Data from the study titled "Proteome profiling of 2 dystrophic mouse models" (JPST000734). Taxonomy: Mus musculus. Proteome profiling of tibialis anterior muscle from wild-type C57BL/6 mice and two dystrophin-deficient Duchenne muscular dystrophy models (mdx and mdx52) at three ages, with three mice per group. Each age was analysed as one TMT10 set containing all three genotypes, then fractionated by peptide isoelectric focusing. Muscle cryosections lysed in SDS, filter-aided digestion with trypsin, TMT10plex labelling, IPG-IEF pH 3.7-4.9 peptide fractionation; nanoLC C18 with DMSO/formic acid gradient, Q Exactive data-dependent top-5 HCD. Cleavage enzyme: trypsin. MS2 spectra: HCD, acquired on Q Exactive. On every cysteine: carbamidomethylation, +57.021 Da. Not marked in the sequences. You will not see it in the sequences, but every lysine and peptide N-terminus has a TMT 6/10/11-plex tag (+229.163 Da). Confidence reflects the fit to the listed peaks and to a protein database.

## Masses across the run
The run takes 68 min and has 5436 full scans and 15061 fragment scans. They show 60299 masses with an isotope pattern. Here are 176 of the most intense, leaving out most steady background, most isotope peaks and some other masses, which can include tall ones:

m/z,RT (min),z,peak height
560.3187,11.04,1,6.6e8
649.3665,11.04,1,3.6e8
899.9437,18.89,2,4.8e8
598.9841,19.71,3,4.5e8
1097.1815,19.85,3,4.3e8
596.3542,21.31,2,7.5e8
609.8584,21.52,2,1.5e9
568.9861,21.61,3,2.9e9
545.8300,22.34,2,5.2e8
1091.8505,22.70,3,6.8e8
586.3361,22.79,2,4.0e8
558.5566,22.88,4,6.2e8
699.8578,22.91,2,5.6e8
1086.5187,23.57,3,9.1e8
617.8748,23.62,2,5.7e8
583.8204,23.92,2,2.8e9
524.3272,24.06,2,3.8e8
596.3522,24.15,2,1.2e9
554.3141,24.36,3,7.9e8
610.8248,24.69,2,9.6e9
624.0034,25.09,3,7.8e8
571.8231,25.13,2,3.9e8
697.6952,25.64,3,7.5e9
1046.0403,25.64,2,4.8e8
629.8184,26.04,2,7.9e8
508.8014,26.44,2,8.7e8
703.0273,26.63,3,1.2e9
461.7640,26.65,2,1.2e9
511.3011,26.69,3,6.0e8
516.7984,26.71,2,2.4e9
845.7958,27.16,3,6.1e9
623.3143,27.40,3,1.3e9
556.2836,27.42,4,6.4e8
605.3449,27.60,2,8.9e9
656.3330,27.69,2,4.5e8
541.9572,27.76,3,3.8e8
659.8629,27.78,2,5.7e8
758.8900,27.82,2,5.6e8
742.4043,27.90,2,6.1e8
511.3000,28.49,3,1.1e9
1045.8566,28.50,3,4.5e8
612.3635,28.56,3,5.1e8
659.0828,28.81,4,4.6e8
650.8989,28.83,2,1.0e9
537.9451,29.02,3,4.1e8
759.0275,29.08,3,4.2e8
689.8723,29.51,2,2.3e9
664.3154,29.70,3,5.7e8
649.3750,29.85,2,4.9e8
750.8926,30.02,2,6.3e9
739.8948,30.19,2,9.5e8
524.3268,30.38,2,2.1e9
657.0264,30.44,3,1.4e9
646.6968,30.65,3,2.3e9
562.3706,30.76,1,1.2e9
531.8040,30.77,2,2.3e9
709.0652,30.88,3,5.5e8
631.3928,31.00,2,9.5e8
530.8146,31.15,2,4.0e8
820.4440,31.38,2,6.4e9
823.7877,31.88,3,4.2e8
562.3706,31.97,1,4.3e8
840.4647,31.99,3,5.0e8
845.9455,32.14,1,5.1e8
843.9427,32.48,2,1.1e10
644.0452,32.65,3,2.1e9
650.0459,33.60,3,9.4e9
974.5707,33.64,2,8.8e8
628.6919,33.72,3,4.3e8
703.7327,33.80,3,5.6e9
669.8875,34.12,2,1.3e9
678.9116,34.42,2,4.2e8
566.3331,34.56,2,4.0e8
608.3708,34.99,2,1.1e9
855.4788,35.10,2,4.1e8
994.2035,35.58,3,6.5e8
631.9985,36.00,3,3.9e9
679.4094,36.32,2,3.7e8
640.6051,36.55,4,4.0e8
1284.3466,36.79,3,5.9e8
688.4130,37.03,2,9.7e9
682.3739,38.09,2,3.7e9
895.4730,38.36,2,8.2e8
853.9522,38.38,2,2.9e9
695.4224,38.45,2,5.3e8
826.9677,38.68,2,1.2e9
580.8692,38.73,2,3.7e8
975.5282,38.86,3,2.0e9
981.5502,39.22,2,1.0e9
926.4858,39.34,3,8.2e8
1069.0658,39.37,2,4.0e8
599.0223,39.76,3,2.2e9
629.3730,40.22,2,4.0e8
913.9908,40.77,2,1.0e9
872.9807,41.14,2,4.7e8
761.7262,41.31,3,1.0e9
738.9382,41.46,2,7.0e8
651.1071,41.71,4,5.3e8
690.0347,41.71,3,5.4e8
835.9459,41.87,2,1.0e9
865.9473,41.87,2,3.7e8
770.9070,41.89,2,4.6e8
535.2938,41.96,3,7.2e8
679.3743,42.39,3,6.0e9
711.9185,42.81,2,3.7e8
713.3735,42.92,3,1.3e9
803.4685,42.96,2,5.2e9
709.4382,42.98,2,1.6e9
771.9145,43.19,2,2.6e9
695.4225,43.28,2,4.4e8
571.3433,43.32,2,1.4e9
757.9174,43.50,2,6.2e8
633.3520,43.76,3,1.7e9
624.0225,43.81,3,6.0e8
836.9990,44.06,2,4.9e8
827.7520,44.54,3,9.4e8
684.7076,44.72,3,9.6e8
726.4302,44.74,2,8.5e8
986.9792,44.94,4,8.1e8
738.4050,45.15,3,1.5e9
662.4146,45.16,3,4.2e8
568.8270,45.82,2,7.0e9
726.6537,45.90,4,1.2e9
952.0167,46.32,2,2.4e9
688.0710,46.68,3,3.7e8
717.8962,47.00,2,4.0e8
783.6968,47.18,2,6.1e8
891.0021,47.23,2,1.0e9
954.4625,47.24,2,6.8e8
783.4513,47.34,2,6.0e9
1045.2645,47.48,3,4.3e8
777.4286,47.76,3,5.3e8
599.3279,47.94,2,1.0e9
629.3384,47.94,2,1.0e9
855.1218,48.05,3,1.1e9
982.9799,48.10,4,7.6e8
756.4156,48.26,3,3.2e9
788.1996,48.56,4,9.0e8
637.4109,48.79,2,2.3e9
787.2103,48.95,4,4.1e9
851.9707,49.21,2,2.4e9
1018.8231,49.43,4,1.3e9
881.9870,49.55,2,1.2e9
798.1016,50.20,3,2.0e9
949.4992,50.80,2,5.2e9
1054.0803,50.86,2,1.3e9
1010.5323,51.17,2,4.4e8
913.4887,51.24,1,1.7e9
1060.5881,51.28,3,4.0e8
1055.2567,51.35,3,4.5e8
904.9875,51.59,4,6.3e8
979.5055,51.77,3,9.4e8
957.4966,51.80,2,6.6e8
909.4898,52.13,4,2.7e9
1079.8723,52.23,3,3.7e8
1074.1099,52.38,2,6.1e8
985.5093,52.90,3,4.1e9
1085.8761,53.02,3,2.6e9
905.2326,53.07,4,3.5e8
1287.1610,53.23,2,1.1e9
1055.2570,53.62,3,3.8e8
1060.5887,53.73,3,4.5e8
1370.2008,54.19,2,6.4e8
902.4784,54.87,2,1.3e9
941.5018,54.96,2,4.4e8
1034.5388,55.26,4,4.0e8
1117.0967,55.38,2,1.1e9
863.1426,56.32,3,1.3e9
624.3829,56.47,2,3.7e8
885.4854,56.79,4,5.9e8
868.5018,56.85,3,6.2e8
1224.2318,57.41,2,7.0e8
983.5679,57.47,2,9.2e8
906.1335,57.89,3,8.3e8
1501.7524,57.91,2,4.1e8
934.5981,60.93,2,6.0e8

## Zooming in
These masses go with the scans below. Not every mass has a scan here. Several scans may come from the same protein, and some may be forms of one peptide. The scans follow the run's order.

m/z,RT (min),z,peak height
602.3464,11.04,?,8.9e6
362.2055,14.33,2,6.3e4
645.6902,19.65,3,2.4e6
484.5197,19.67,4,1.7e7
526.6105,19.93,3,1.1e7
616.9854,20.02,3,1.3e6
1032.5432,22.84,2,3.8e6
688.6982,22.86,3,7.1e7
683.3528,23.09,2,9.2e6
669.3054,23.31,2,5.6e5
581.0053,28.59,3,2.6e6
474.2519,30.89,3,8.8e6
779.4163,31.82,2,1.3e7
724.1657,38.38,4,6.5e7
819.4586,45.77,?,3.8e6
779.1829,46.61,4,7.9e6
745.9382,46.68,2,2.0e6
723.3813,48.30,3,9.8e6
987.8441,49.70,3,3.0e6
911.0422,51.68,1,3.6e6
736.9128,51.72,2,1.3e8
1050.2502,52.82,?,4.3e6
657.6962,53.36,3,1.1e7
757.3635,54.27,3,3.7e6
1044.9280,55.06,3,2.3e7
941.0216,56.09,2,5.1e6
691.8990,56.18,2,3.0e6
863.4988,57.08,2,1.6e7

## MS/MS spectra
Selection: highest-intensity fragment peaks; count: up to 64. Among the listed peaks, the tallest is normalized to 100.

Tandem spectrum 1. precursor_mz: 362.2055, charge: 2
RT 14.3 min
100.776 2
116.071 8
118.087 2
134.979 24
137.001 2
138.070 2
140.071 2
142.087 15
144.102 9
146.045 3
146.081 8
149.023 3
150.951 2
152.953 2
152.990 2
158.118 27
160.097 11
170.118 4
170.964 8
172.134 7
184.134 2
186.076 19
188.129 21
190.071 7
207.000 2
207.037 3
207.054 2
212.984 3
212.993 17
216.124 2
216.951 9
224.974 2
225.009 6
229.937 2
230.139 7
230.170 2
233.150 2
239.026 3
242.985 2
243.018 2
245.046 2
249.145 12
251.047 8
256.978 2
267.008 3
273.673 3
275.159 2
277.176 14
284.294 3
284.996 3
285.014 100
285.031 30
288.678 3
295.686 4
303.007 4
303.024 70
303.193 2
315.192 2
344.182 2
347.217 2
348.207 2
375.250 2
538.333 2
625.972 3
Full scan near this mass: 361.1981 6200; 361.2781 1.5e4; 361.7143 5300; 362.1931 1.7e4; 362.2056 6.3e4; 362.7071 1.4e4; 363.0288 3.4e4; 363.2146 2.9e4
Annotated peaks: no ion series assigned
Interpretation: unassigned

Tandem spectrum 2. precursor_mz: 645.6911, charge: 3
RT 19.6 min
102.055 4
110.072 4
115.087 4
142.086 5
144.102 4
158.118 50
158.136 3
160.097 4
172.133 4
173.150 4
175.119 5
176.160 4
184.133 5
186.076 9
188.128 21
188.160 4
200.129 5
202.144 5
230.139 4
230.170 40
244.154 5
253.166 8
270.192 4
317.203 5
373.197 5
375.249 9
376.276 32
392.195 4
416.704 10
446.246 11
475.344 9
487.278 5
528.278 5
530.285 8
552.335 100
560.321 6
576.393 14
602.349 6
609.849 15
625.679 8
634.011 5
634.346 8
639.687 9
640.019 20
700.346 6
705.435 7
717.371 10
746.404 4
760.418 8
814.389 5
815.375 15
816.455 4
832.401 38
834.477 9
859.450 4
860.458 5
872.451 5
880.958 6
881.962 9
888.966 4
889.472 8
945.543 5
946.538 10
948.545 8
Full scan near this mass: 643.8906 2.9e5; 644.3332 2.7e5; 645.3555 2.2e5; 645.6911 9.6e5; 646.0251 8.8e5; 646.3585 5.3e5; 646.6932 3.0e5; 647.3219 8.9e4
Annotated peaks:
ion	m/z
imm(E)	102.055
tag ion	230.170
LR internal	270.192
b1	317.203
y1	376.276
b5(2+)	416.704
b2	446.246
y2	475.344
y6-NH3(2+)	487.278
LREE internal	528.278
y7(2+)	552.335
y3	576.393
b3	602.349
y8(2+)	609.849
parent-H2O(3+)	639.687
parent-NH3(3+)	640.019
b4-NH3	700.346
y4	705.435
b4	717.371
b5-H2O	814.389
b5-NH3	815.375
b5	832.401
y5	834.477
Interpretation: SERDDLREETVK
Confidence: 0.99
Protein: Isoform 2 of Leucine-rich repeat flightless-interacting protein 1 (Lrrfip1, Q3UZ39-2) (or a close relative)

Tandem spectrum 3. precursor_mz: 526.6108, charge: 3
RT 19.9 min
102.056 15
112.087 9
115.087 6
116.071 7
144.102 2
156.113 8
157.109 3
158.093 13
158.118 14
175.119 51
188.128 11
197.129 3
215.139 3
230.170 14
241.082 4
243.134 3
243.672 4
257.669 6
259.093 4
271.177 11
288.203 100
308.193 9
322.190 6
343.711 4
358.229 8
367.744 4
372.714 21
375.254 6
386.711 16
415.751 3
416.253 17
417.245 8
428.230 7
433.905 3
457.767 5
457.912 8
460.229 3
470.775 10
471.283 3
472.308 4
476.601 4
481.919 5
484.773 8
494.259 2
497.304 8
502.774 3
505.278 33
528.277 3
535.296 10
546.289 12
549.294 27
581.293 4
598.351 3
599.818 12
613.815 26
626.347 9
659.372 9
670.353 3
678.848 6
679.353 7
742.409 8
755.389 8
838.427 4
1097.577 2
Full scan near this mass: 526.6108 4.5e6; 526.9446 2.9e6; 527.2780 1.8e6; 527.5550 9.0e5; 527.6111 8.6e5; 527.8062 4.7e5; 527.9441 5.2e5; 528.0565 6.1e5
Annotated peaks:
ion	m/z
imm(E)	102.056
imm(R-NH3)	112.087
y1-H2O	157.109
y1-NH3	158.093
y1	175.119
LE-CO internal	215.139
tag ion	230.170
EE-H2O internal	241.082
LE internal	243.134
b2(2+)	257.669
EE internal	259.093
y2-NH3	271.177
y2	288.203
b3(2+)	322.190
b1	358.229
b4(2+)	386.711
y3	417.245
b5(2+)	460.229
b2-NH3	497.304
parent-CH4SO(3+)	505.278
y4-H2O	528.277
y4	546.289
b7(2+)	581.293
b3-NH3	626.347
y5	659.372
y6-CH4SO	742.409
b4-NH3	755.389
b7-CH4SO	1097.577
Interpretation: QREEM[+15.9949]LEEIR
Confidence: 0.99
Protein: Isoform 2 of Leucine-rich repeat flightless-interacting protein 1 (Lrrfip1, Q3UZ39-2) (or a close relative)

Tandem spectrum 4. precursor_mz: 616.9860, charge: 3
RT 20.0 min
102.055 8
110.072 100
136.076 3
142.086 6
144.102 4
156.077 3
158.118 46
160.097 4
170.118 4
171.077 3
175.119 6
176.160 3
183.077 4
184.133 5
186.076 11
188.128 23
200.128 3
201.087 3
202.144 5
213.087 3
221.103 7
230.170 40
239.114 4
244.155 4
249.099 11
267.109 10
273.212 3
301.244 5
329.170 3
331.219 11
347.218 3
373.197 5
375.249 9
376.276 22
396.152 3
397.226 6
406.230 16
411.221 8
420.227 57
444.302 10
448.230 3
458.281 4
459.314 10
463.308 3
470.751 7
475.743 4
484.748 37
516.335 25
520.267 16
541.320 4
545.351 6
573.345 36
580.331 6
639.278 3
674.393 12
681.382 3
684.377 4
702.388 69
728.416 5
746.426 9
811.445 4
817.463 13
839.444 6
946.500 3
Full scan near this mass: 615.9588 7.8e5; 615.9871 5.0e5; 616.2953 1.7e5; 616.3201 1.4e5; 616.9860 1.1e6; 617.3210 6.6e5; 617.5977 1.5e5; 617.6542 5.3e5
Annotated peaks:
ion	m/z
imm(E)	102.055
imm(H)	110.072
EA-H2O internal	183.077
EA internal	201.087
tag ion	230.170
EH-CO internal	239.114
EH-H2O internal	249.099
EH internal	267.109
b1	331.219
y1	376.276
EEH internal	396.152
b5-H2O(2+)	411.221
b5(2+)	420.227
b2	444.302
y2-CH4SO	459.314
b6-H2O(2+)	475.743
b6(2+)	484.748
y3-CH4SO	516.335
b7(2+)	520.267
a3	545.351
b3	573.345
y3	580.331
a4	674.393
y4	681.382
b4-H2O	684.377
b4	702.388
y5-CH4SO	746.426
y6-CH4SO	817.463
b5	839.444
y7-CH4SO	946.500
Interpretation: TLEEHEAETGM[+15.9949]K
Confidence: 0.99
Protein: Homeodomain-interacting protein kinase 3 (Hipk3, Q9ERH7)

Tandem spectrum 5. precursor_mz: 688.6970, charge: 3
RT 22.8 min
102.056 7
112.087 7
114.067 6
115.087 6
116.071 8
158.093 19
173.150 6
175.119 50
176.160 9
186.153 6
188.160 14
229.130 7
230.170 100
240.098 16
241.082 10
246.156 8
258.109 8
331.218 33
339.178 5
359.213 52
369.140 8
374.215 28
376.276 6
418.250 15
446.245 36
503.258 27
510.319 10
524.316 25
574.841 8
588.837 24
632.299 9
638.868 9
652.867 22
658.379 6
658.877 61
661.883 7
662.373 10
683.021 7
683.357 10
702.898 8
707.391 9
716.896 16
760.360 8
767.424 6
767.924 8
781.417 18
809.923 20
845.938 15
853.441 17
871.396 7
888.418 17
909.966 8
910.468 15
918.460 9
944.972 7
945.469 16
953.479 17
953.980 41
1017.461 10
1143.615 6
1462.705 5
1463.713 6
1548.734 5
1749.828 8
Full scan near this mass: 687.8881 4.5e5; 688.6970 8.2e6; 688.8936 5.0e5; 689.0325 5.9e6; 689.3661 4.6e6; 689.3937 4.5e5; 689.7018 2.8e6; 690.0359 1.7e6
Annotated peaks:
ion	m/z
imm(E)	102.056
imm(R-NH3)	112.087
y1-NH3	158.093
y1	175.119
y2-NH3	229.130
tag ion	230.170
EQ-H2O internal	240.098
y2	246.156
EQ internal	258.109
a1	331.218
b1	359.213
y3	374.215
a2	418.250
b2	446.245
y4	503.258
b5(2+)	524.316
b6(2+)	588.837
y5	632.299
b7(2+)	652.867
parent-NH3(3+)	683.021
parent-NH3(3+) M+1	683.357
b8(2+)	716.896
y6	760.360
b9(2+)	781.417
y11(2+)	809.923
b10(2+)	845.938
y12(2+)	853.441
y7-NH3	871.396
y7	888.418
b11(2+)	909.966
b11(2+) M+1	910.468
y8	1017.461
Interpretation: ESPFKEQQEEQAR
Confidence: 0.99
Protein: Laminin subunit beta-1 (Lamb1, P02469)

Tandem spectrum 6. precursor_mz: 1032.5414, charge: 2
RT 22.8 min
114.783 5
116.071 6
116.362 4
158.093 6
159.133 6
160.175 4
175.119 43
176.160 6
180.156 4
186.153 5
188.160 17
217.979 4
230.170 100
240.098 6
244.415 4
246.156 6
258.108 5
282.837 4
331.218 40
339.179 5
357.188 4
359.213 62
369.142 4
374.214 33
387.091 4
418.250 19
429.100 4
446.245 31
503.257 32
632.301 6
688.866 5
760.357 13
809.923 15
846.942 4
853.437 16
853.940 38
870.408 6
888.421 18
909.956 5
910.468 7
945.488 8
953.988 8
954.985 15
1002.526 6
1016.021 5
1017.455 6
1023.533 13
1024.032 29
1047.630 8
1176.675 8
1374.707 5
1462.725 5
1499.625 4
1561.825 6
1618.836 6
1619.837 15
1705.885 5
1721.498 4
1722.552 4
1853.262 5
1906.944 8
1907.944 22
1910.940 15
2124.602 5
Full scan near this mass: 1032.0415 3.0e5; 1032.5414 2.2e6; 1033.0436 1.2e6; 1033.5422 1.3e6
The same neutral mass as scan 5, in a different charge state and at about the same time. Recurring here: scan 5's y3, y4, y5, y6, y7, y8, y11(2+) and y12(2+).
Annotated peaks:
ion	m/z
y1-NH3	158.093
y1	175.119
tag ion	230.170
EQ-H2O internal	240.098
y2	246.156
EQ internal	258.108
a1	331.218
y3-NH3	357.188
b1	359.213
y3	374.214
a2	418.250
b2	446.245
y4	503.257
y5	632.301
y6	760.357
y11(2+)	809.923
y12(2+)	853.437
y7-H2O	870.408
y7	888.421
b11(2+)	909.956
b12(2+)	945.488
y8	1017.455
parent-H2O(2+)	1023.533
parent-NH3(2+)	1024.032
b5	1047.630
b6	1176.675
y9	1374.707
b9	1561.825
y11	1618.836
y12	1705.885
Interpretation: ESPFKEQQEEQAR
Confidence: 0.99
Protein: Laminin subunit beta-1 (Lamb1, P02469)

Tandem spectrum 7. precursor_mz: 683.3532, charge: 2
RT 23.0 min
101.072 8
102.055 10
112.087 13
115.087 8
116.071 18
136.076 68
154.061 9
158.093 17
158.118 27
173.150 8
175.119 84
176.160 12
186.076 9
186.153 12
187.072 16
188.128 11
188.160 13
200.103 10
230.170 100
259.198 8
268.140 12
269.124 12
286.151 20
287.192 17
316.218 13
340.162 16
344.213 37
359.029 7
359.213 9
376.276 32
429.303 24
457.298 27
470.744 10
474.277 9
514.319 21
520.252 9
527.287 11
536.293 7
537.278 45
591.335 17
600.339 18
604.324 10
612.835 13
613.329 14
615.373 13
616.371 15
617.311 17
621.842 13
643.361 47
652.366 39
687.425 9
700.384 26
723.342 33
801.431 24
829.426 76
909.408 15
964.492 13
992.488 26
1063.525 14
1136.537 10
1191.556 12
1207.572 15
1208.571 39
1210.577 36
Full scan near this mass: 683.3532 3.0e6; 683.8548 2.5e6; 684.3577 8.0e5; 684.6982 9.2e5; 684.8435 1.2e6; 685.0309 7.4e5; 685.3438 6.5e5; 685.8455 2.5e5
Annotated peaks:
ion	m/z
imm(Q)	101.072
imm(E)	102.055
imm(R-NH3)	112.087
imm(Y)	136.076
y1-NH3	158.093
y1	175.119
GE internal	187.072
AQ internal	200.103
tag ion	230.170
a1	259.198
y2-NH3	286.151
b1	287.192
a2	316.218
b2	344.213
a3	429.303
b3	457.298
b4	514.319
y4-NH3	520.252
y4	537.278
b5	643.361
b6	700.384
y6	723.342
a7	801.431
b7	829.426
y8	909.408
a8	964.492
b8	992.488
b9	1063.525
Interpretation: GGLGEGEYAQR
Confidence: 0.99
Protein: Striated muscle-specific serine/threonine-protein kinase (Speg, Q62407)

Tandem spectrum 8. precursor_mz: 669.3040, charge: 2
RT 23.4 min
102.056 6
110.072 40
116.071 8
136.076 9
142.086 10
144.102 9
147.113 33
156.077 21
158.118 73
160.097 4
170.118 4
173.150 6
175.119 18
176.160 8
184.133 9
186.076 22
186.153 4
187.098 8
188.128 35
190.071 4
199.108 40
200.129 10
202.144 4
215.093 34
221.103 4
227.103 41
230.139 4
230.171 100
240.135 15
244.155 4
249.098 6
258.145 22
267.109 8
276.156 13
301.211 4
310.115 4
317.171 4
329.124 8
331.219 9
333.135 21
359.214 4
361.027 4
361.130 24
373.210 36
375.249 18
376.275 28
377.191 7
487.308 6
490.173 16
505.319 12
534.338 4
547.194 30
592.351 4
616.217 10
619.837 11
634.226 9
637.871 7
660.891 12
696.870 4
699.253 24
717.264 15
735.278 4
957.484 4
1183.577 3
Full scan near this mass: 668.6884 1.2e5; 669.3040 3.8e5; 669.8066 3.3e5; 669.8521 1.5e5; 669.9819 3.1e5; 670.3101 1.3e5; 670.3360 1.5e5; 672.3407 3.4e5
Annotated peaks: no ion series assigned
Interpretation: none found

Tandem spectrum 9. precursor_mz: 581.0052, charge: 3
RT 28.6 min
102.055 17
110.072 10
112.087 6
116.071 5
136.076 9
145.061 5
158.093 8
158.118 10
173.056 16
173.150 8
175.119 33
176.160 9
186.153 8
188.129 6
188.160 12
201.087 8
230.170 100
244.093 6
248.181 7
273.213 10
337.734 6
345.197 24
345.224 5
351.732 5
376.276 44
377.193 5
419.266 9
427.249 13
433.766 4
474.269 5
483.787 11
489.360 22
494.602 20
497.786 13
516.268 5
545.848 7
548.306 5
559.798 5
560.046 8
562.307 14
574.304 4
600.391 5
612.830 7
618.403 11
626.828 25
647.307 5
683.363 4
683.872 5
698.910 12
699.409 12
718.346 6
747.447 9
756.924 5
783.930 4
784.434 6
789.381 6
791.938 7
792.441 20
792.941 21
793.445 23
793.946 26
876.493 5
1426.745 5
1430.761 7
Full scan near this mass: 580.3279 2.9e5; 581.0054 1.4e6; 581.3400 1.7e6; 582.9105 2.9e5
Annotated peaks:
ion	m/z
imm(E)	102.055
imm(Y)	136.076
tag ion	230.170
b1	345.197
b2(2+)	351.732
y1	376.276
y2	489.360
b4(2+)	497.786
b5(2+)	562.307
y3-H2O	600.391
y3	618.403
b6(2+)	626.828
b7(2+)	683.363
y7(2+)	698.910
y7(2+) M+1	699.409
y4	747.447
y5	876.493
Interpretation: DKYEEEIK
Confidence: 0.99
Protein: Tropomyosin alpha-1 chain (Tpm1, P58771) (or a close relative)

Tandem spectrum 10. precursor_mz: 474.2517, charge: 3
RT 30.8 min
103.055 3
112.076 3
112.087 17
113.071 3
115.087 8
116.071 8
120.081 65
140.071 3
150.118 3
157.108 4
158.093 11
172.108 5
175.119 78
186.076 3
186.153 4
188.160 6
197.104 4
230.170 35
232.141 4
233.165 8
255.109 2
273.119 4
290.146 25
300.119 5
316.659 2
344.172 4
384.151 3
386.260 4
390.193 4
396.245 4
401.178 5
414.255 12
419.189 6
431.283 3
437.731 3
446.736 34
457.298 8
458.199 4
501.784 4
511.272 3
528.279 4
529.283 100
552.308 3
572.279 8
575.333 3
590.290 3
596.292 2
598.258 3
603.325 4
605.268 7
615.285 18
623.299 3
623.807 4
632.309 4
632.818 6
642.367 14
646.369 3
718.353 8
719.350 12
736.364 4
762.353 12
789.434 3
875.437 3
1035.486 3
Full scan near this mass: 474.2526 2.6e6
Annotated peaks:
ion	m/z
imm(R-NH3)	112.087
imm(F)	120.081
y1-H2O	157.108
y1-NH3	158.093
y1	175.119
tag ion	230.170
y2-NH3	273.119
y2	290.146
y5(2+)	316.659
a2	386.260
y6(2+)	390.193
b2-H2O	396.245
y3-H2O	401.178
b2	414.255
y3	419.189
y7-H2O(2+)	437.731
y7(2+)	446.736
GRED internal	458.199
b7(2+)	501.784
b3-H2O	511.272
b3	529.283
y5-NH3	615.285
y5	632.309
b4	642.367
y6-NH3	762.353
b5	789.434
y7-NH3	875.437
Interpretation: PSDIFGREDR
Confidence: 0.99
Protein: NADH dehydrogenase [ubiquinone] 1 alpha subcomplex subunit 9, mitochondrial (Ndufa9, Q9DC69)

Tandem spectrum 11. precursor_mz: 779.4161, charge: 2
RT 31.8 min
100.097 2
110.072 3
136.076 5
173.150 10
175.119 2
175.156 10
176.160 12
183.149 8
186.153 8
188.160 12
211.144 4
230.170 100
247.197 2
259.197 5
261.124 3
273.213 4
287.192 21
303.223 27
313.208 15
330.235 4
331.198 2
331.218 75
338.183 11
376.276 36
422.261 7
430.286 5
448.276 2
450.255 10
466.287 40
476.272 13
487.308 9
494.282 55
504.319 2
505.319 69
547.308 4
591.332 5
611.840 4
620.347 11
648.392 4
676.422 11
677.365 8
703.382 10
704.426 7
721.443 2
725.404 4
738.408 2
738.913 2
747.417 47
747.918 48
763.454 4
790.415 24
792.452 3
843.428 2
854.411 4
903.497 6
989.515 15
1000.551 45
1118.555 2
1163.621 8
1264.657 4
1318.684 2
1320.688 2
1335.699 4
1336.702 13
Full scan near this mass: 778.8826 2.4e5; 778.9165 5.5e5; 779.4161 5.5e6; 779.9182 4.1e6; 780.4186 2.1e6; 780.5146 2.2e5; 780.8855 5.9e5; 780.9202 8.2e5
Annotated peaks:
ion	m/z
imm(Y)	136.076
tag ion	230.170
a1	303.223
b1	331.218
y1	376.276
a2	466.287
b2-H2O	476.272
y2-H2O	487.308
b2	494.282
y2	505.319
b3	591.332
y3	620.347
y4-CH4SO	703.382
parent-CH4SO(2+)	747.417
parent-CH4SO(2+) M+1	747.918
y5-CH4SO	790.415
y5	854.411
y6-CH4SO	903.497
b7-CH4SO	989.515
y7-CH4SO	1000.551
b8-CH4SO	1118.555
y8-CH4SO	1163.621
Interpretation: TYPISM[+15.9949]DEK
Confidence: 0.99
Protein: Apolipoprotein C-II (Apoc2, Q05020)

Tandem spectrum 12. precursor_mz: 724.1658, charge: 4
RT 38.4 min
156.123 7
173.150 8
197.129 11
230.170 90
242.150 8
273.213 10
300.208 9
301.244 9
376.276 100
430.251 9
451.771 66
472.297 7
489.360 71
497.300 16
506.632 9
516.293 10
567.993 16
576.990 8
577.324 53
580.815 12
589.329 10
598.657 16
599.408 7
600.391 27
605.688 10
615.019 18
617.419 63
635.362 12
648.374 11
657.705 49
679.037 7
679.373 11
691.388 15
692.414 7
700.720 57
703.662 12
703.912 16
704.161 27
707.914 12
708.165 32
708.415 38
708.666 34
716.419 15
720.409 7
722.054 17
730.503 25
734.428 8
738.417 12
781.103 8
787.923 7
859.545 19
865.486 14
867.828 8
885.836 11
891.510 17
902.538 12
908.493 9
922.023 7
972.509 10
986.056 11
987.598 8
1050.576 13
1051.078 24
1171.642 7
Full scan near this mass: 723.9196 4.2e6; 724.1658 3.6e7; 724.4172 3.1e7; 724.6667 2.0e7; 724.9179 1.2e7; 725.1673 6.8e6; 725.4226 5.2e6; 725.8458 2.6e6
Annotated peaks:
ion	m/z
tag ion	230.170
a1	273.213
y1	376.276
b2	430.251
b4(2+)	451.771
y2	489.360
b7(3+)	506.632
b5(2+)	516.293
b6(2+)	580.815
b9(3+)	598.657
y3-H2O	599.408
y3-NH3	600.391
y3	617.419
b11(3+)	679.037
b11(3+) M+1	679.373
parent-CH4SO(4+)	708.165
parent-CH4SO(4+) M+1	708.415
parent-CH4SO(4+) M+2	708.666
b12(3+)	722.054
y4	730.503
y5	859.545
b4	902.538
y6	987.598
Interpretation: AQ[+0.9840]KDEEKM[+15.9949]EIQEIQLK
Confidence: 0.98
Protein: Tropomyosin alpha-1 chain (Tpm1, P58771)

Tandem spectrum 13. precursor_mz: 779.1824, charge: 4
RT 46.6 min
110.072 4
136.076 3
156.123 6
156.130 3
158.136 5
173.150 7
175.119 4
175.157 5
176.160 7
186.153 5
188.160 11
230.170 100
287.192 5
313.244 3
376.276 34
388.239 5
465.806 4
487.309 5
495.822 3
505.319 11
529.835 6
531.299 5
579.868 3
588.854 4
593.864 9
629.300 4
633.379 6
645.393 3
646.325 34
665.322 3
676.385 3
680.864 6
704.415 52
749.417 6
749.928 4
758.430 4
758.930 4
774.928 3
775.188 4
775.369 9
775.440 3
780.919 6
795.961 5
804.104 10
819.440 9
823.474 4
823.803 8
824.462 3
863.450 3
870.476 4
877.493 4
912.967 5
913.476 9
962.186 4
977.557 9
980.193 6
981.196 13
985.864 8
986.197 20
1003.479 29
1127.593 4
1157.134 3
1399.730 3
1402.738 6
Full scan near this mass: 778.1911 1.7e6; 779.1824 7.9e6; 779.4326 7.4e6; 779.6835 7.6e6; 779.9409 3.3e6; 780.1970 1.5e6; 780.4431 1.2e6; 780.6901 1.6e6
Annotated peaks:
ion	m/z
imm(Y)	136.076
tag ion	230.170
b1	287.192
y1	376.276
b2	388.239
y2-H2O	487.309
y2	505.319
b3	531.299
y6(2+)	588.854
y3	633.379
y7(2+)	645.393
b4	646.325
y4	704.415
parent-NH3(4+)	774.928
b5	775.369
y10(2+)	795.961
b15(3+)	804.104
y5	819.440
y15(3+)	823.474
y15(3+) M+1	823.803
b17(3+)	870.476
y11(2+)	877.493
b12(2+)	912.967
b18(3+)	913.476
b7	1003.479
Interpretation: GTE[+14.0157]DELDKYSE[+14.0157]ALKDAQEK
Confidence: 0.90
Protein: Tropomyosin alpha-1 chain (Tpm1, P58771) (or a close relative)

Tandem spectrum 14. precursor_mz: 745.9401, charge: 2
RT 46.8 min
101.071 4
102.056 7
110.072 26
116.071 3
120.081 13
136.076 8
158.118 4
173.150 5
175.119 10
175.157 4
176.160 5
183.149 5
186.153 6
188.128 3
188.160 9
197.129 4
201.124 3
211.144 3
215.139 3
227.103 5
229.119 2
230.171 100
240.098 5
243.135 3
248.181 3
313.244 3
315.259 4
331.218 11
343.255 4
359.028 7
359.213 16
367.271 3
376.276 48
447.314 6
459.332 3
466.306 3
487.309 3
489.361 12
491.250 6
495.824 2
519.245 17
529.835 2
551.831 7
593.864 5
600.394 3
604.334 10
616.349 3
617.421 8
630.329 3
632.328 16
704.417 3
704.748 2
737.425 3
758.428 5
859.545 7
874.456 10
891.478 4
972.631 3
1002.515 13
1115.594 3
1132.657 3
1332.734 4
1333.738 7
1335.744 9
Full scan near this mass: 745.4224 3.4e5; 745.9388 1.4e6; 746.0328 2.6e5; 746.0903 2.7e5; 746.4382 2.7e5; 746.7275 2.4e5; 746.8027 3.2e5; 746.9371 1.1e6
Annotated peaks:
ion	m/z
imm(Q)	101.071
imm(E)	102.056
tag ion	230.171
a1	331.218
b1	359.213
y1	376.276
y2	489.361
a2	491.250
b2	519.245
y3-NH3	600.394
a3	604.334
y3	617.421
b3	632.328
parent-NH3(2+)	737.425
y5	859.545
b5	874.456
y6	972.631
b6	1002.515
b7	1115.594
y7	1132.657
Interpretation: ECLLEQIK
Confidence: 0.99
Protein: Isoform 2 of Leucine-rich repeat flightless-interacting protein 1 (Lrrfip1, Q3UZ39-2) (or a close relative)

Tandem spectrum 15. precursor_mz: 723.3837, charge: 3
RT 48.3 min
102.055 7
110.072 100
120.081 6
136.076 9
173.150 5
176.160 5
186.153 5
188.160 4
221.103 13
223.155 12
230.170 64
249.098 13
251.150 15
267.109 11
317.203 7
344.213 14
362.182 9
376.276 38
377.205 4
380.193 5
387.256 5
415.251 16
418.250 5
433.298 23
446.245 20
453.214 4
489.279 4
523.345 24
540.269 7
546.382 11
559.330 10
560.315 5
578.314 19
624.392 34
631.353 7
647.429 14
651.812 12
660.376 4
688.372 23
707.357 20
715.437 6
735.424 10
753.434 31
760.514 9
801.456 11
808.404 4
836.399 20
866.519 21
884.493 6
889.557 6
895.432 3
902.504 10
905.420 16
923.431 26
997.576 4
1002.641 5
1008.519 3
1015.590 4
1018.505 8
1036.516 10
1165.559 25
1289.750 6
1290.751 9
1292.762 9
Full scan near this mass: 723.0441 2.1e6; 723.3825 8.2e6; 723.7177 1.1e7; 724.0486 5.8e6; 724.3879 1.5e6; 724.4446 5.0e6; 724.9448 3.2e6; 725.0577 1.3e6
Annotated peaks:
ion	m/z
imm(E)	102.055
imm(H)	110.072
imm(F)	120.081
imm(Y)	136.076
HL-CO internal	223.155
tag ion	230.170
EH-H2O internal	249.098
HL internal	251.150
EH internal	267.109
b1	344.213
LEH-H2O internal	362.182
y1	376.276
LEH internal	380.193
a2	387.256
b2	415.251
y2	523.345
b3	578.314
y3	624.392
b9(2+)	651.812
b4	707.357
y4-H2O	735.424
y4	753.434
a5	808.404
b5	836.399
y5	866.519
a6	895.432
b6-H2O	905.420
b6	923.431
a7	1008.519
b7-H2O	1018.505
b7	1036.516
b8	1165.559
Interpretation: NAYEESLEHLETFK
Confidence: 0.99
Protein: Myosin-7 (Myh7, Q91Z83) (or a close relative)

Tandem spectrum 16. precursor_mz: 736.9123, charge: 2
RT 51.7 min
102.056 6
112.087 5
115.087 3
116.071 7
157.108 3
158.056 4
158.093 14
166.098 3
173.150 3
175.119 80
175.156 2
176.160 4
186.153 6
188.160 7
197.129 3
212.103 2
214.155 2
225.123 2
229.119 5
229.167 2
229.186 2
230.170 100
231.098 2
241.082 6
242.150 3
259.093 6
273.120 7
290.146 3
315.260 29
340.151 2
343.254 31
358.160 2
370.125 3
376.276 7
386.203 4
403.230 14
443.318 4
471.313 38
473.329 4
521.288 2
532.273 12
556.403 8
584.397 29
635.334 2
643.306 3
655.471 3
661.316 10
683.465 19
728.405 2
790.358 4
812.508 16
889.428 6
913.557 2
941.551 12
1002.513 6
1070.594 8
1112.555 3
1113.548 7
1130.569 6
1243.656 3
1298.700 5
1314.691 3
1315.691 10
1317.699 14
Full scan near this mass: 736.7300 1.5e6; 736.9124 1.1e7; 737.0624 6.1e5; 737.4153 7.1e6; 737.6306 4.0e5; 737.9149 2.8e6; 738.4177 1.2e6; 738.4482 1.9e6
Annotated peaks:
ion	m/z
imm(E)	102.056
imm(R-NH3)	112.087
y1-H2O	157.108
y1-NH3	158.093
y1	175.119
QL-CO internal	214.155
VE internal	229.119
tag ion	230.170
EE-CO internal	231.098
EE-H2O internal	241.082
QL internal	242.150
EE internal	259.093
y2-NH3	273.120
y2	290.146
a1	315.260
VEE-H2O internal	340.151
b1	343.254
VEE internal	358.160
y3-NH3	386.203
y3	403.230
a2	443.318
b2	471.313
y4	532.273
a3	556.403
b3	584.397
y5-H2O	643.306
a4	655.471
y5	661.316
b4	683.465
parent-NH3(2+)	728.405
y6	790.358
b5	812.508
y7	889.428
a6	913.557
b6	941.551
y8	1002.513
b7	1070.594
y9-H2O	1112.555
y9-NH3	1113.548
y9	1130.569
b9	1298.700
Interpretation: IQLVEEELDR
Confidence: 0.99
Protein: Tropomyosin alpha-1 chain (Tpm1, P58771) (or a close relative)

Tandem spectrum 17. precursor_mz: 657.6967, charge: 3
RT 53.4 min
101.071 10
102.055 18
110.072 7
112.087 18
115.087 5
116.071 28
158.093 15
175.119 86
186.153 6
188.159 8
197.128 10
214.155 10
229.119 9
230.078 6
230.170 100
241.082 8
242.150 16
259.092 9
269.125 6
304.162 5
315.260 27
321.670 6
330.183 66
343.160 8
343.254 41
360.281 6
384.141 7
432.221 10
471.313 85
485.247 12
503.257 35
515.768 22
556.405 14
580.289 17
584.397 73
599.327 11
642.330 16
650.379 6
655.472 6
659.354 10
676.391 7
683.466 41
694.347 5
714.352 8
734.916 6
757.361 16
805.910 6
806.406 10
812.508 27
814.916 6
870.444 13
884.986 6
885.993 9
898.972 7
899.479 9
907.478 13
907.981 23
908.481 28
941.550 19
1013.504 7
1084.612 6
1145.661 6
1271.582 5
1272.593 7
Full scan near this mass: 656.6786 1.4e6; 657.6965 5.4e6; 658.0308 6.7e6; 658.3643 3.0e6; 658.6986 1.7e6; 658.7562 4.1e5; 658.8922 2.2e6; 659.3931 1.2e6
Relative to scan 16, the neutral mass is about 498.26 Da heavier. Shared peaks include scan 16's b1, b2, b3, b4, b5, b6 and y1.
Annotated peaks:
ion	m/z
imm(Q)	101.071
imm(E)	102.055
imm(R-NH3)	112.087
y1-NH3	158.093
y1	175.119
QL-CO internal	214.155
VE internal	229.119
tag ion	230.170
EE-H2O internal	241.082
QL internal	242.150
EE internal	259.092
y2	304.162
a1	315.260
y5-NH3(2+)	321.670
y5(2+)	330.183
b1	343.254
y3	432.221
b2	471.313
y4-H2O	485.247
y4	503.257
y8(2+)	515.768
a3	556.405
y9(2+)	580.289
b3	584.397
y5-NH3	642.330
a4	655.472
y5	659.354
b4	683.466
y11(2+)	694.347
b10(2+)	734.916
y6-NH3	757.361
y13-H2O(2+)	805.910
y13-NH3(2+)	806.406
b5	812.508
y13(2+)	814.916
y7-NH3	870.444
b6	941.550
y8-NH3	1013.504
b7	1084.612
y10-NH3	1271.582
y10-NH3 M+1	1272.593
Interpretation: IQLVEEE[+14.0157]LDRAQER
Confidence: 0.90
Protein: Tropomyosin alpha-1 chain (Tpm1, P58771) (or a close relative)

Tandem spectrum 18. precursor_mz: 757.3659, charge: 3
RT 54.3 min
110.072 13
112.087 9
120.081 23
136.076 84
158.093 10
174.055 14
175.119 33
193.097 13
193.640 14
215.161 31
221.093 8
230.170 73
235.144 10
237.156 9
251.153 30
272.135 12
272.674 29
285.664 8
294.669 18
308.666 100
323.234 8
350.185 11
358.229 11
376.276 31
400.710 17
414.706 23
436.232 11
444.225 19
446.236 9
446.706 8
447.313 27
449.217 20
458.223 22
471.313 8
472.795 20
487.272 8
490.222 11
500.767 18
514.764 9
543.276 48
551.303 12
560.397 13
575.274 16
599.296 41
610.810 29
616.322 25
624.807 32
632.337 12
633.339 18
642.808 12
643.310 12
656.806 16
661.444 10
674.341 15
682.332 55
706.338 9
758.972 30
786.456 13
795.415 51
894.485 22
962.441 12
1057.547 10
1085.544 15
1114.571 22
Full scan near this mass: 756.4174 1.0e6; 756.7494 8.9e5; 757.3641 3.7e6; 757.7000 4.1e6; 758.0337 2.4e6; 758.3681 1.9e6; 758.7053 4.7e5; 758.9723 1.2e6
Annotated peaks:
ion	m/z
imm(R-NH3)	112.087
imm(F)	120.081
imm(Y)	136.076
y1-NH3	158.093
y1	175.119
b1(2+)	193.640
tag ion	230.170
b2(2+)	251.153
y2-NH3	272.135
b3(2+)	308.666
y3	436.232
b5(2+)	446.706
b6(2+)	490.222
b8(2+)	575.274
y4	599.296
b3	616.322
b9(2+)	656.806
y5-CH4SO	682.332
b10(2+)	706.338
y6-CH4SO	795.415
y7-CH4SO	894.485
y8-CH4SO	1057.547
b8-CH4SO	1085.544
y9-CH4SO	1114.571
Interpretation: RDDM[+15.9949]ESLGYVLM[+15.9949]YFNR
Confidence: 0.99
Protein: Casein kinase I isoform alpha (Csnk1a1, Q8BK63)

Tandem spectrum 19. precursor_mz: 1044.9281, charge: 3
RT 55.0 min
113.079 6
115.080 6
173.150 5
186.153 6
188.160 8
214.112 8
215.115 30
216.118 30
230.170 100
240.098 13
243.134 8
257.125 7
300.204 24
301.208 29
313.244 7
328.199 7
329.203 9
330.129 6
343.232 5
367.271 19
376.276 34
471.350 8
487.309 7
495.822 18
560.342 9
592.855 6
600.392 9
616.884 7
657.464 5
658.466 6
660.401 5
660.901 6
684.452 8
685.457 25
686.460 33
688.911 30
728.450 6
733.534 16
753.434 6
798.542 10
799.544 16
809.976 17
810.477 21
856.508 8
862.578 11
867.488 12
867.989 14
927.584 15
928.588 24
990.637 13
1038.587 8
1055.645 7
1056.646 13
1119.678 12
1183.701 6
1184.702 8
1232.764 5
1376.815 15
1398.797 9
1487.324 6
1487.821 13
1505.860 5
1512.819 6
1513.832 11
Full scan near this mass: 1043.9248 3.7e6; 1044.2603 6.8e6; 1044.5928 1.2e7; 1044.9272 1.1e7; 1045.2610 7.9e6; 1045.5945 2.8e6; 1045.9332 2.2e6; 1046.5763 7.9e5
Annotated peaks:
ion	m/z
tag ion	230.170
VDD internal	330.129
y2(2+)	367.271
y1	376.276
y4-NH3(2+)	487.309
y4(2+)	495.822
y5(2+)	560.342
KLE internal	600.392
y6(2+)	616.884
y7(2+)	660.401
y7(2+) M+1	660.901
y8(2+)	688.911
KLEQ internal	728.450
y2	733.534
y9(2+)	753.434
y10(2+)	809.976
y10(2+) M+1	810.477
y3	862.578
y11(2+)	867.488
y11(2+) M+1	867.989
y4	990.637
y5	1119.678
y6	1232.764
y8	1376.815
y9	1505.860
Interpretation: VKLEQQ[+0.9840]VDDLEGSLEQEKK
Confidence: 0.35
Next best: VKLEQ[+0.9840]QVDDLEGSLEQEKK (prob. 0.35); VKLEQQVDDLEGSLEQEKK selected as M+1 (prob. 0.15)
Protein: Myosin-7 (Myh7, Q91Z83) (or a close relative)

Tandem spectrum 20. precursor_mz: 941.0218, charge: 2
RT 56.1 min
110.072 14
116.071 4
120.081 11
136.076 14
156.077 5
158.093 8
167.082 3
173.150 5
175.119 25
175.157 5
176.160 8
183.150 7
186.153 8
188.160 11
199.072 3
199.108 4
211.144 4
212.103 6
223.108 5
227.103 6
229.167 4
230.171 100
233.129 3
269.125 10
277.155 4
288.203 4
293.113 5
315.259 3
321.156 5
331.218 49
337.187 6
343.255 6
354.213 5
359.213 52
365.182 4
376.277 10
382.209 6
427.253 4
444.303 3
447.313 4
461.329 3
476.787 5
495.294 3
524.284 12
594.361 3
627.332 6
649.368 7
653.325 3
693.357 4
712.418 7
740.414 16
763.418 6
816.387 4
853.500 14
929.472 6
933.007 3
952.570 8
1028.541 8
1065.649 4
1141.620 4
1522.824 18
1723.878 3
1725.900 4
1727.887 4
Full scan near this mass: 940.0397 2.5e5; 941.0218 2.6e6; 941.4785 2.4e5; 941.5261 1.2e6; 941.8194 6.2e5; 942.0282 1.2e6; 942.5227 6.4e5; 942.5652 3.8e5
Annotated peaks:
ion	m/z
imm(Y)	136.076
y1-NH3	158.093
y1	175.119
PN internal	212.103
tag ion	230.171
PNG internal	269.125
LY internal	277.155
YE internal	293.113
y2-NH3	321.156
a1	331.218
b1	359.213
PNGL internal	382.209
PNGLI internal	495.294
y4	524.284
PNGLIV internal	594.361
b4	627.332
y5	653.325
a5	712.418
b5	740.414
y6	816.387
b6	853.500
y7	929.472
b7	952.570
y8	1028.541
b8	1065.649
y9	1141.620
y13	1522.824
Interpretation: EPNGLIVLYEVSYR
Confidence: 0.99
Protein: Insulin receptor (Insr, P15208)

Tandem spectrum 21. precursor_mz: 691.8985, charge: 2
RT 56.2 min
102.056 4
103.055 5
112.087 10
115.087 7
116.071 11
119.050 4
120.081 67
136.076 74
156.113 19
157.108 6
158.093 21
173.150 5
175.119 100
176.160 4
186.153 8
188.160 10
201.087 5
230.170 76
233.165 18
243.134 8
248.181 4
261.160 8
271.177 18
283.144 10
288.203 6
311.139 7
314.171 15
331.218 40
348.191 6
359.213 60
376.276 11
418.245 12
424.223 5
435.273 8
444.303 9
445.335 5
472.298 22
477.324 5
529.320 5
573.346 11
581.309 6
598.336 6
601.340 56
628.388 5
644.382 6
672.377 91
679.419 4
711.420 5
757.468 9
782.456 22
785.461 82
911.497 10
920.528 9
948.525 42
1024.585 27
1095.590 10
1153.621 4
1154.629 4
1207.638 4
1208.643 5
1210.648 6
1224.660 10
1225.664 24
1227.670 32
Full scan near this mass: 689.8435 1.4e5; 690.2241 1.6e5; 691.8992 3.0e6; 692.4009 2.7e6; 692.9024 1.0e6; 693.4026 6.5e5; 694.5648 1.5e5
Annotated peaks:
ion	m/z
imm(E)	102.056
imm(R-NH3)	112.087
imm(F)	120.081
imm(Y)	136.076
y1-H2O	157.108
y1-NH3	158.093
y1	175.119
EA internal	201.087
tag ion	230.170
FL-CO internal	233.165
LE internal	243.134
FL internal	261.160
y2-NH3	271.177
YF-CO internal	283.144
y2	288.203
YF internal	311.139
LEA internal	314.171
a1	331.218
ALY internal	348.191
b1	359.213
y3-NH3	418.245
LYF internal	424.223
y3	435.273
a2	444.303
b2	472.298
a3	573.346
y4-NH3	581.309
y4	598.336
b3	601.340
a4	644.382
b4	672.377
y5	711.420
a5	757.468
y6	782.456
b5	785.461
y7	911.497
a6	920.528
b6	948.525
y8	1024.585
b7	1095.590
Interpretation: ELEALYFLR
Confidence: 0.99
Protein: Electron transfer flavoprotein regulatory factor 1 (Etfrf1, Q91V16)

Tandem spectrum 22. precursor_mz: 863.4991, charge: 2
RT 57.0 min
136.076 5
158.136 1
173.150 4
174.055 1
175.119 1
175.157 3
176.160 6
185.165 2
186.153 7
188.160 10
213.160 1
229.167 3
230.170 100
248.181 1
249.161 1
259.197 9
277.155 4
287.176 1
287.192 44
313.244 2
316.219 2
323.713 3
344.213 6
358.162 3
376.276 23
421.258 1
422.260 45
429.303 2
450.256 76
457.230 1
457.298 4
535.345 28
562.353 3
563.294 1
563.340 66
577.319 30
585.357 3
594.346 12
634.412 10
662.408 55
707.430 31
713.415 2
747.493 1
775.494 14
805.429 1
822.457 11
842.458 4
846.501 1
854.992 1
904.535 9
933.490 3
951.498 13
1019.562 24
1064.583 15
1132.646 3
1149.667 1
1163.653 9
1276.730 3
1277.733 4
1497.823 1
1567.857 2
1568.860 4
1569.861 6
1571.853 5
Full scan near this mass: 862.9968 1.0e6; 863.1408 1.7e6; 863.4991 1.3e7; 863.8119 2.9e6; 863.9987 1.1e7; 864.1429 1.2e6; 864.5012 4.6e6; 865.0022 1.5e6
Annotated peaks:
ion	m/z
imm(Y)	136.076
IV-CO internal	185.165
IV internal	213.160
tag ion	230.170
YI-CO internal	249.161
a1	259.197
YI internal	277.155
b1	287.192
IED internal	358.162
y1	376.276
a2	422.260
b2	450.256
VIED internal	457.230
a3	535.345
b3	563.340
y2-NH3	577.319
y2	594.346
a4	634.412
b4	662.408
y3	707.430
a5	747.493
b5	775.494
y4-NH3	805.429
y4	822.457
b6	904.535
y5-H2O	933.490
y5	951.498
b7	1019.562
y6	1064.583
b8	1132.646
y7	1163.653
y8	1276.730
y8 M+1	1277.733
Interpretation: GYIVIEDLW[+31.9898]K
Confidence: 0.90
Protein: MICOS complex subunit Mic26 (Apoo, Q9DCZ4)

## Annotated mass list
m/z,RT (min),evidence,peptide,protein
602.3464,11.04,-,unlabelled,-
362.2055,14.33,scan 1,unlabelled,-
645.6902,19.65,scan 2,SERDDLREETVK,Lrrfip1 (or a close relative)
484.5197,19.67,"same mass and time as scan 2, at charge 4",SERDDLREETVK,Lrrfip1 (or a close relative)
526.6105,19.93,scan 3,QREEM[+15.9949]LEEIR,Lrrfip1 (or a close relative)
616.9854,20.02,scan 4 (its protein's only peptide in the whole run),TLEEHEAETGM[+15.9949]K,Hipk3 (rests on one peptide)
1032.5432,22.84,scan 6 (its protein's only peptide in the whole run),ESPFKEQQEEQAR,Lamb1 (rests on one peptide)
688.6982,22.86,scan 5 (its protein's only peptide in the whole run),ESPFKEQQEEQAR,Lamb1 (rests on one peptide)
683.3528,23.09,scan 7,GGLGEGEYAQR,Speg
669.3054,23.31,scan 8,unlabelled,-
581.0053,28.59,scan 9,DKYEEEIK,Tpm1 (or a close relative)
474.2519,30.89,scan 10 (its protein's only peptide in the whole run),PSDIFGREDR,Ndufa9 (rests on one peptide)
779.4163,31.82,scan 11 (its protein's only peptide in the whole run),TYPISM[+15.9949]DEK,Apoc2 (rests on one peptide)
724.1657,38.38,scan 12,AQ[+0.9840]KDEEKM[+15.9949]EIQEIQLK,Tpm1
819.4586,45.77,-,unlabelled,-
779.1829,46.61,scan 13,GTE[+14.0157]DELDKYSE[+14.0157]ALKDAQEK,Tpm1 (or a close relative)
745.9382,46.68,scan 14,ECLLEQIK,Lrrfip1 (or a close relative)
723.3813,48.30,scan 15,NAYEESLEHLETFK,Myh7 (or a close relative)
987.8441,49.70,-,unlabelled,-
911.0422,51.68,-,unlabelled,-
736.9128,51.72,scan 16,IQLVEEELDR,Tpm1 (or a close relative)
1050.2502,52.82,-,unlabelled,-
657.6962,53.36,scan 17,IQLVEEE[+14.0157]LDRAQER,Tpm1 (or a close relative)
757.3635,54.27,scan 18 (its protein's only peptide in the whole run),RDDM[+15.9949]ESLGYVLM[+15.9949]YFNR,Csnk1a1 (rests on one peptide)
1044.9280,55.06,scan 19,VKLEQQ[+0.9840]VDDLEGSLEQEKK (modification uncertain),Myh7 (or a close relative)
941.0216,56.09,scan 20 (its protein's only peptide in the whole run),EPNGLIVLYEVSYR,Insr (rests on one peptide)
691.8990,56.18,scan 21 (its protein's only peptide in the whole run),ELEALYFLR,Etfrf1 (rests on one peptide)
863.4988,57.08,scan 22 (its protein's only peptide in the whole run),GYIVIEDLW[+31.9898]K,Apoo (rests on one peptide)

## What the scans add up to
- Scans 2, 3 and 14: 3 peptides of Isoform 2 of Leucine-rich repeat flightless-interacting protein 1 (Lrrfip1, Q3UZ39-2). These scans cover residues 359-368, 410-421 and 486-493 of its 628 residues. Each could also come from a close relative.
- Scans 9, 12, 13, 16 and 17: 5 peptides of Tropomyosin alpha-1 chain (Tpm1, P58771). These scans cover residues 52-70, 92-105, 134-149 and 219-226 of its 284 residues. 4 of the peptides could also come from a close relative.
- Scans 15 and 19: 2 peptides of Myosin-7 (Myh7, Q91Z83). These scans cover residues 1025-1043 and 1486-1499 of its 1935 residues. Each could also come from a close relative.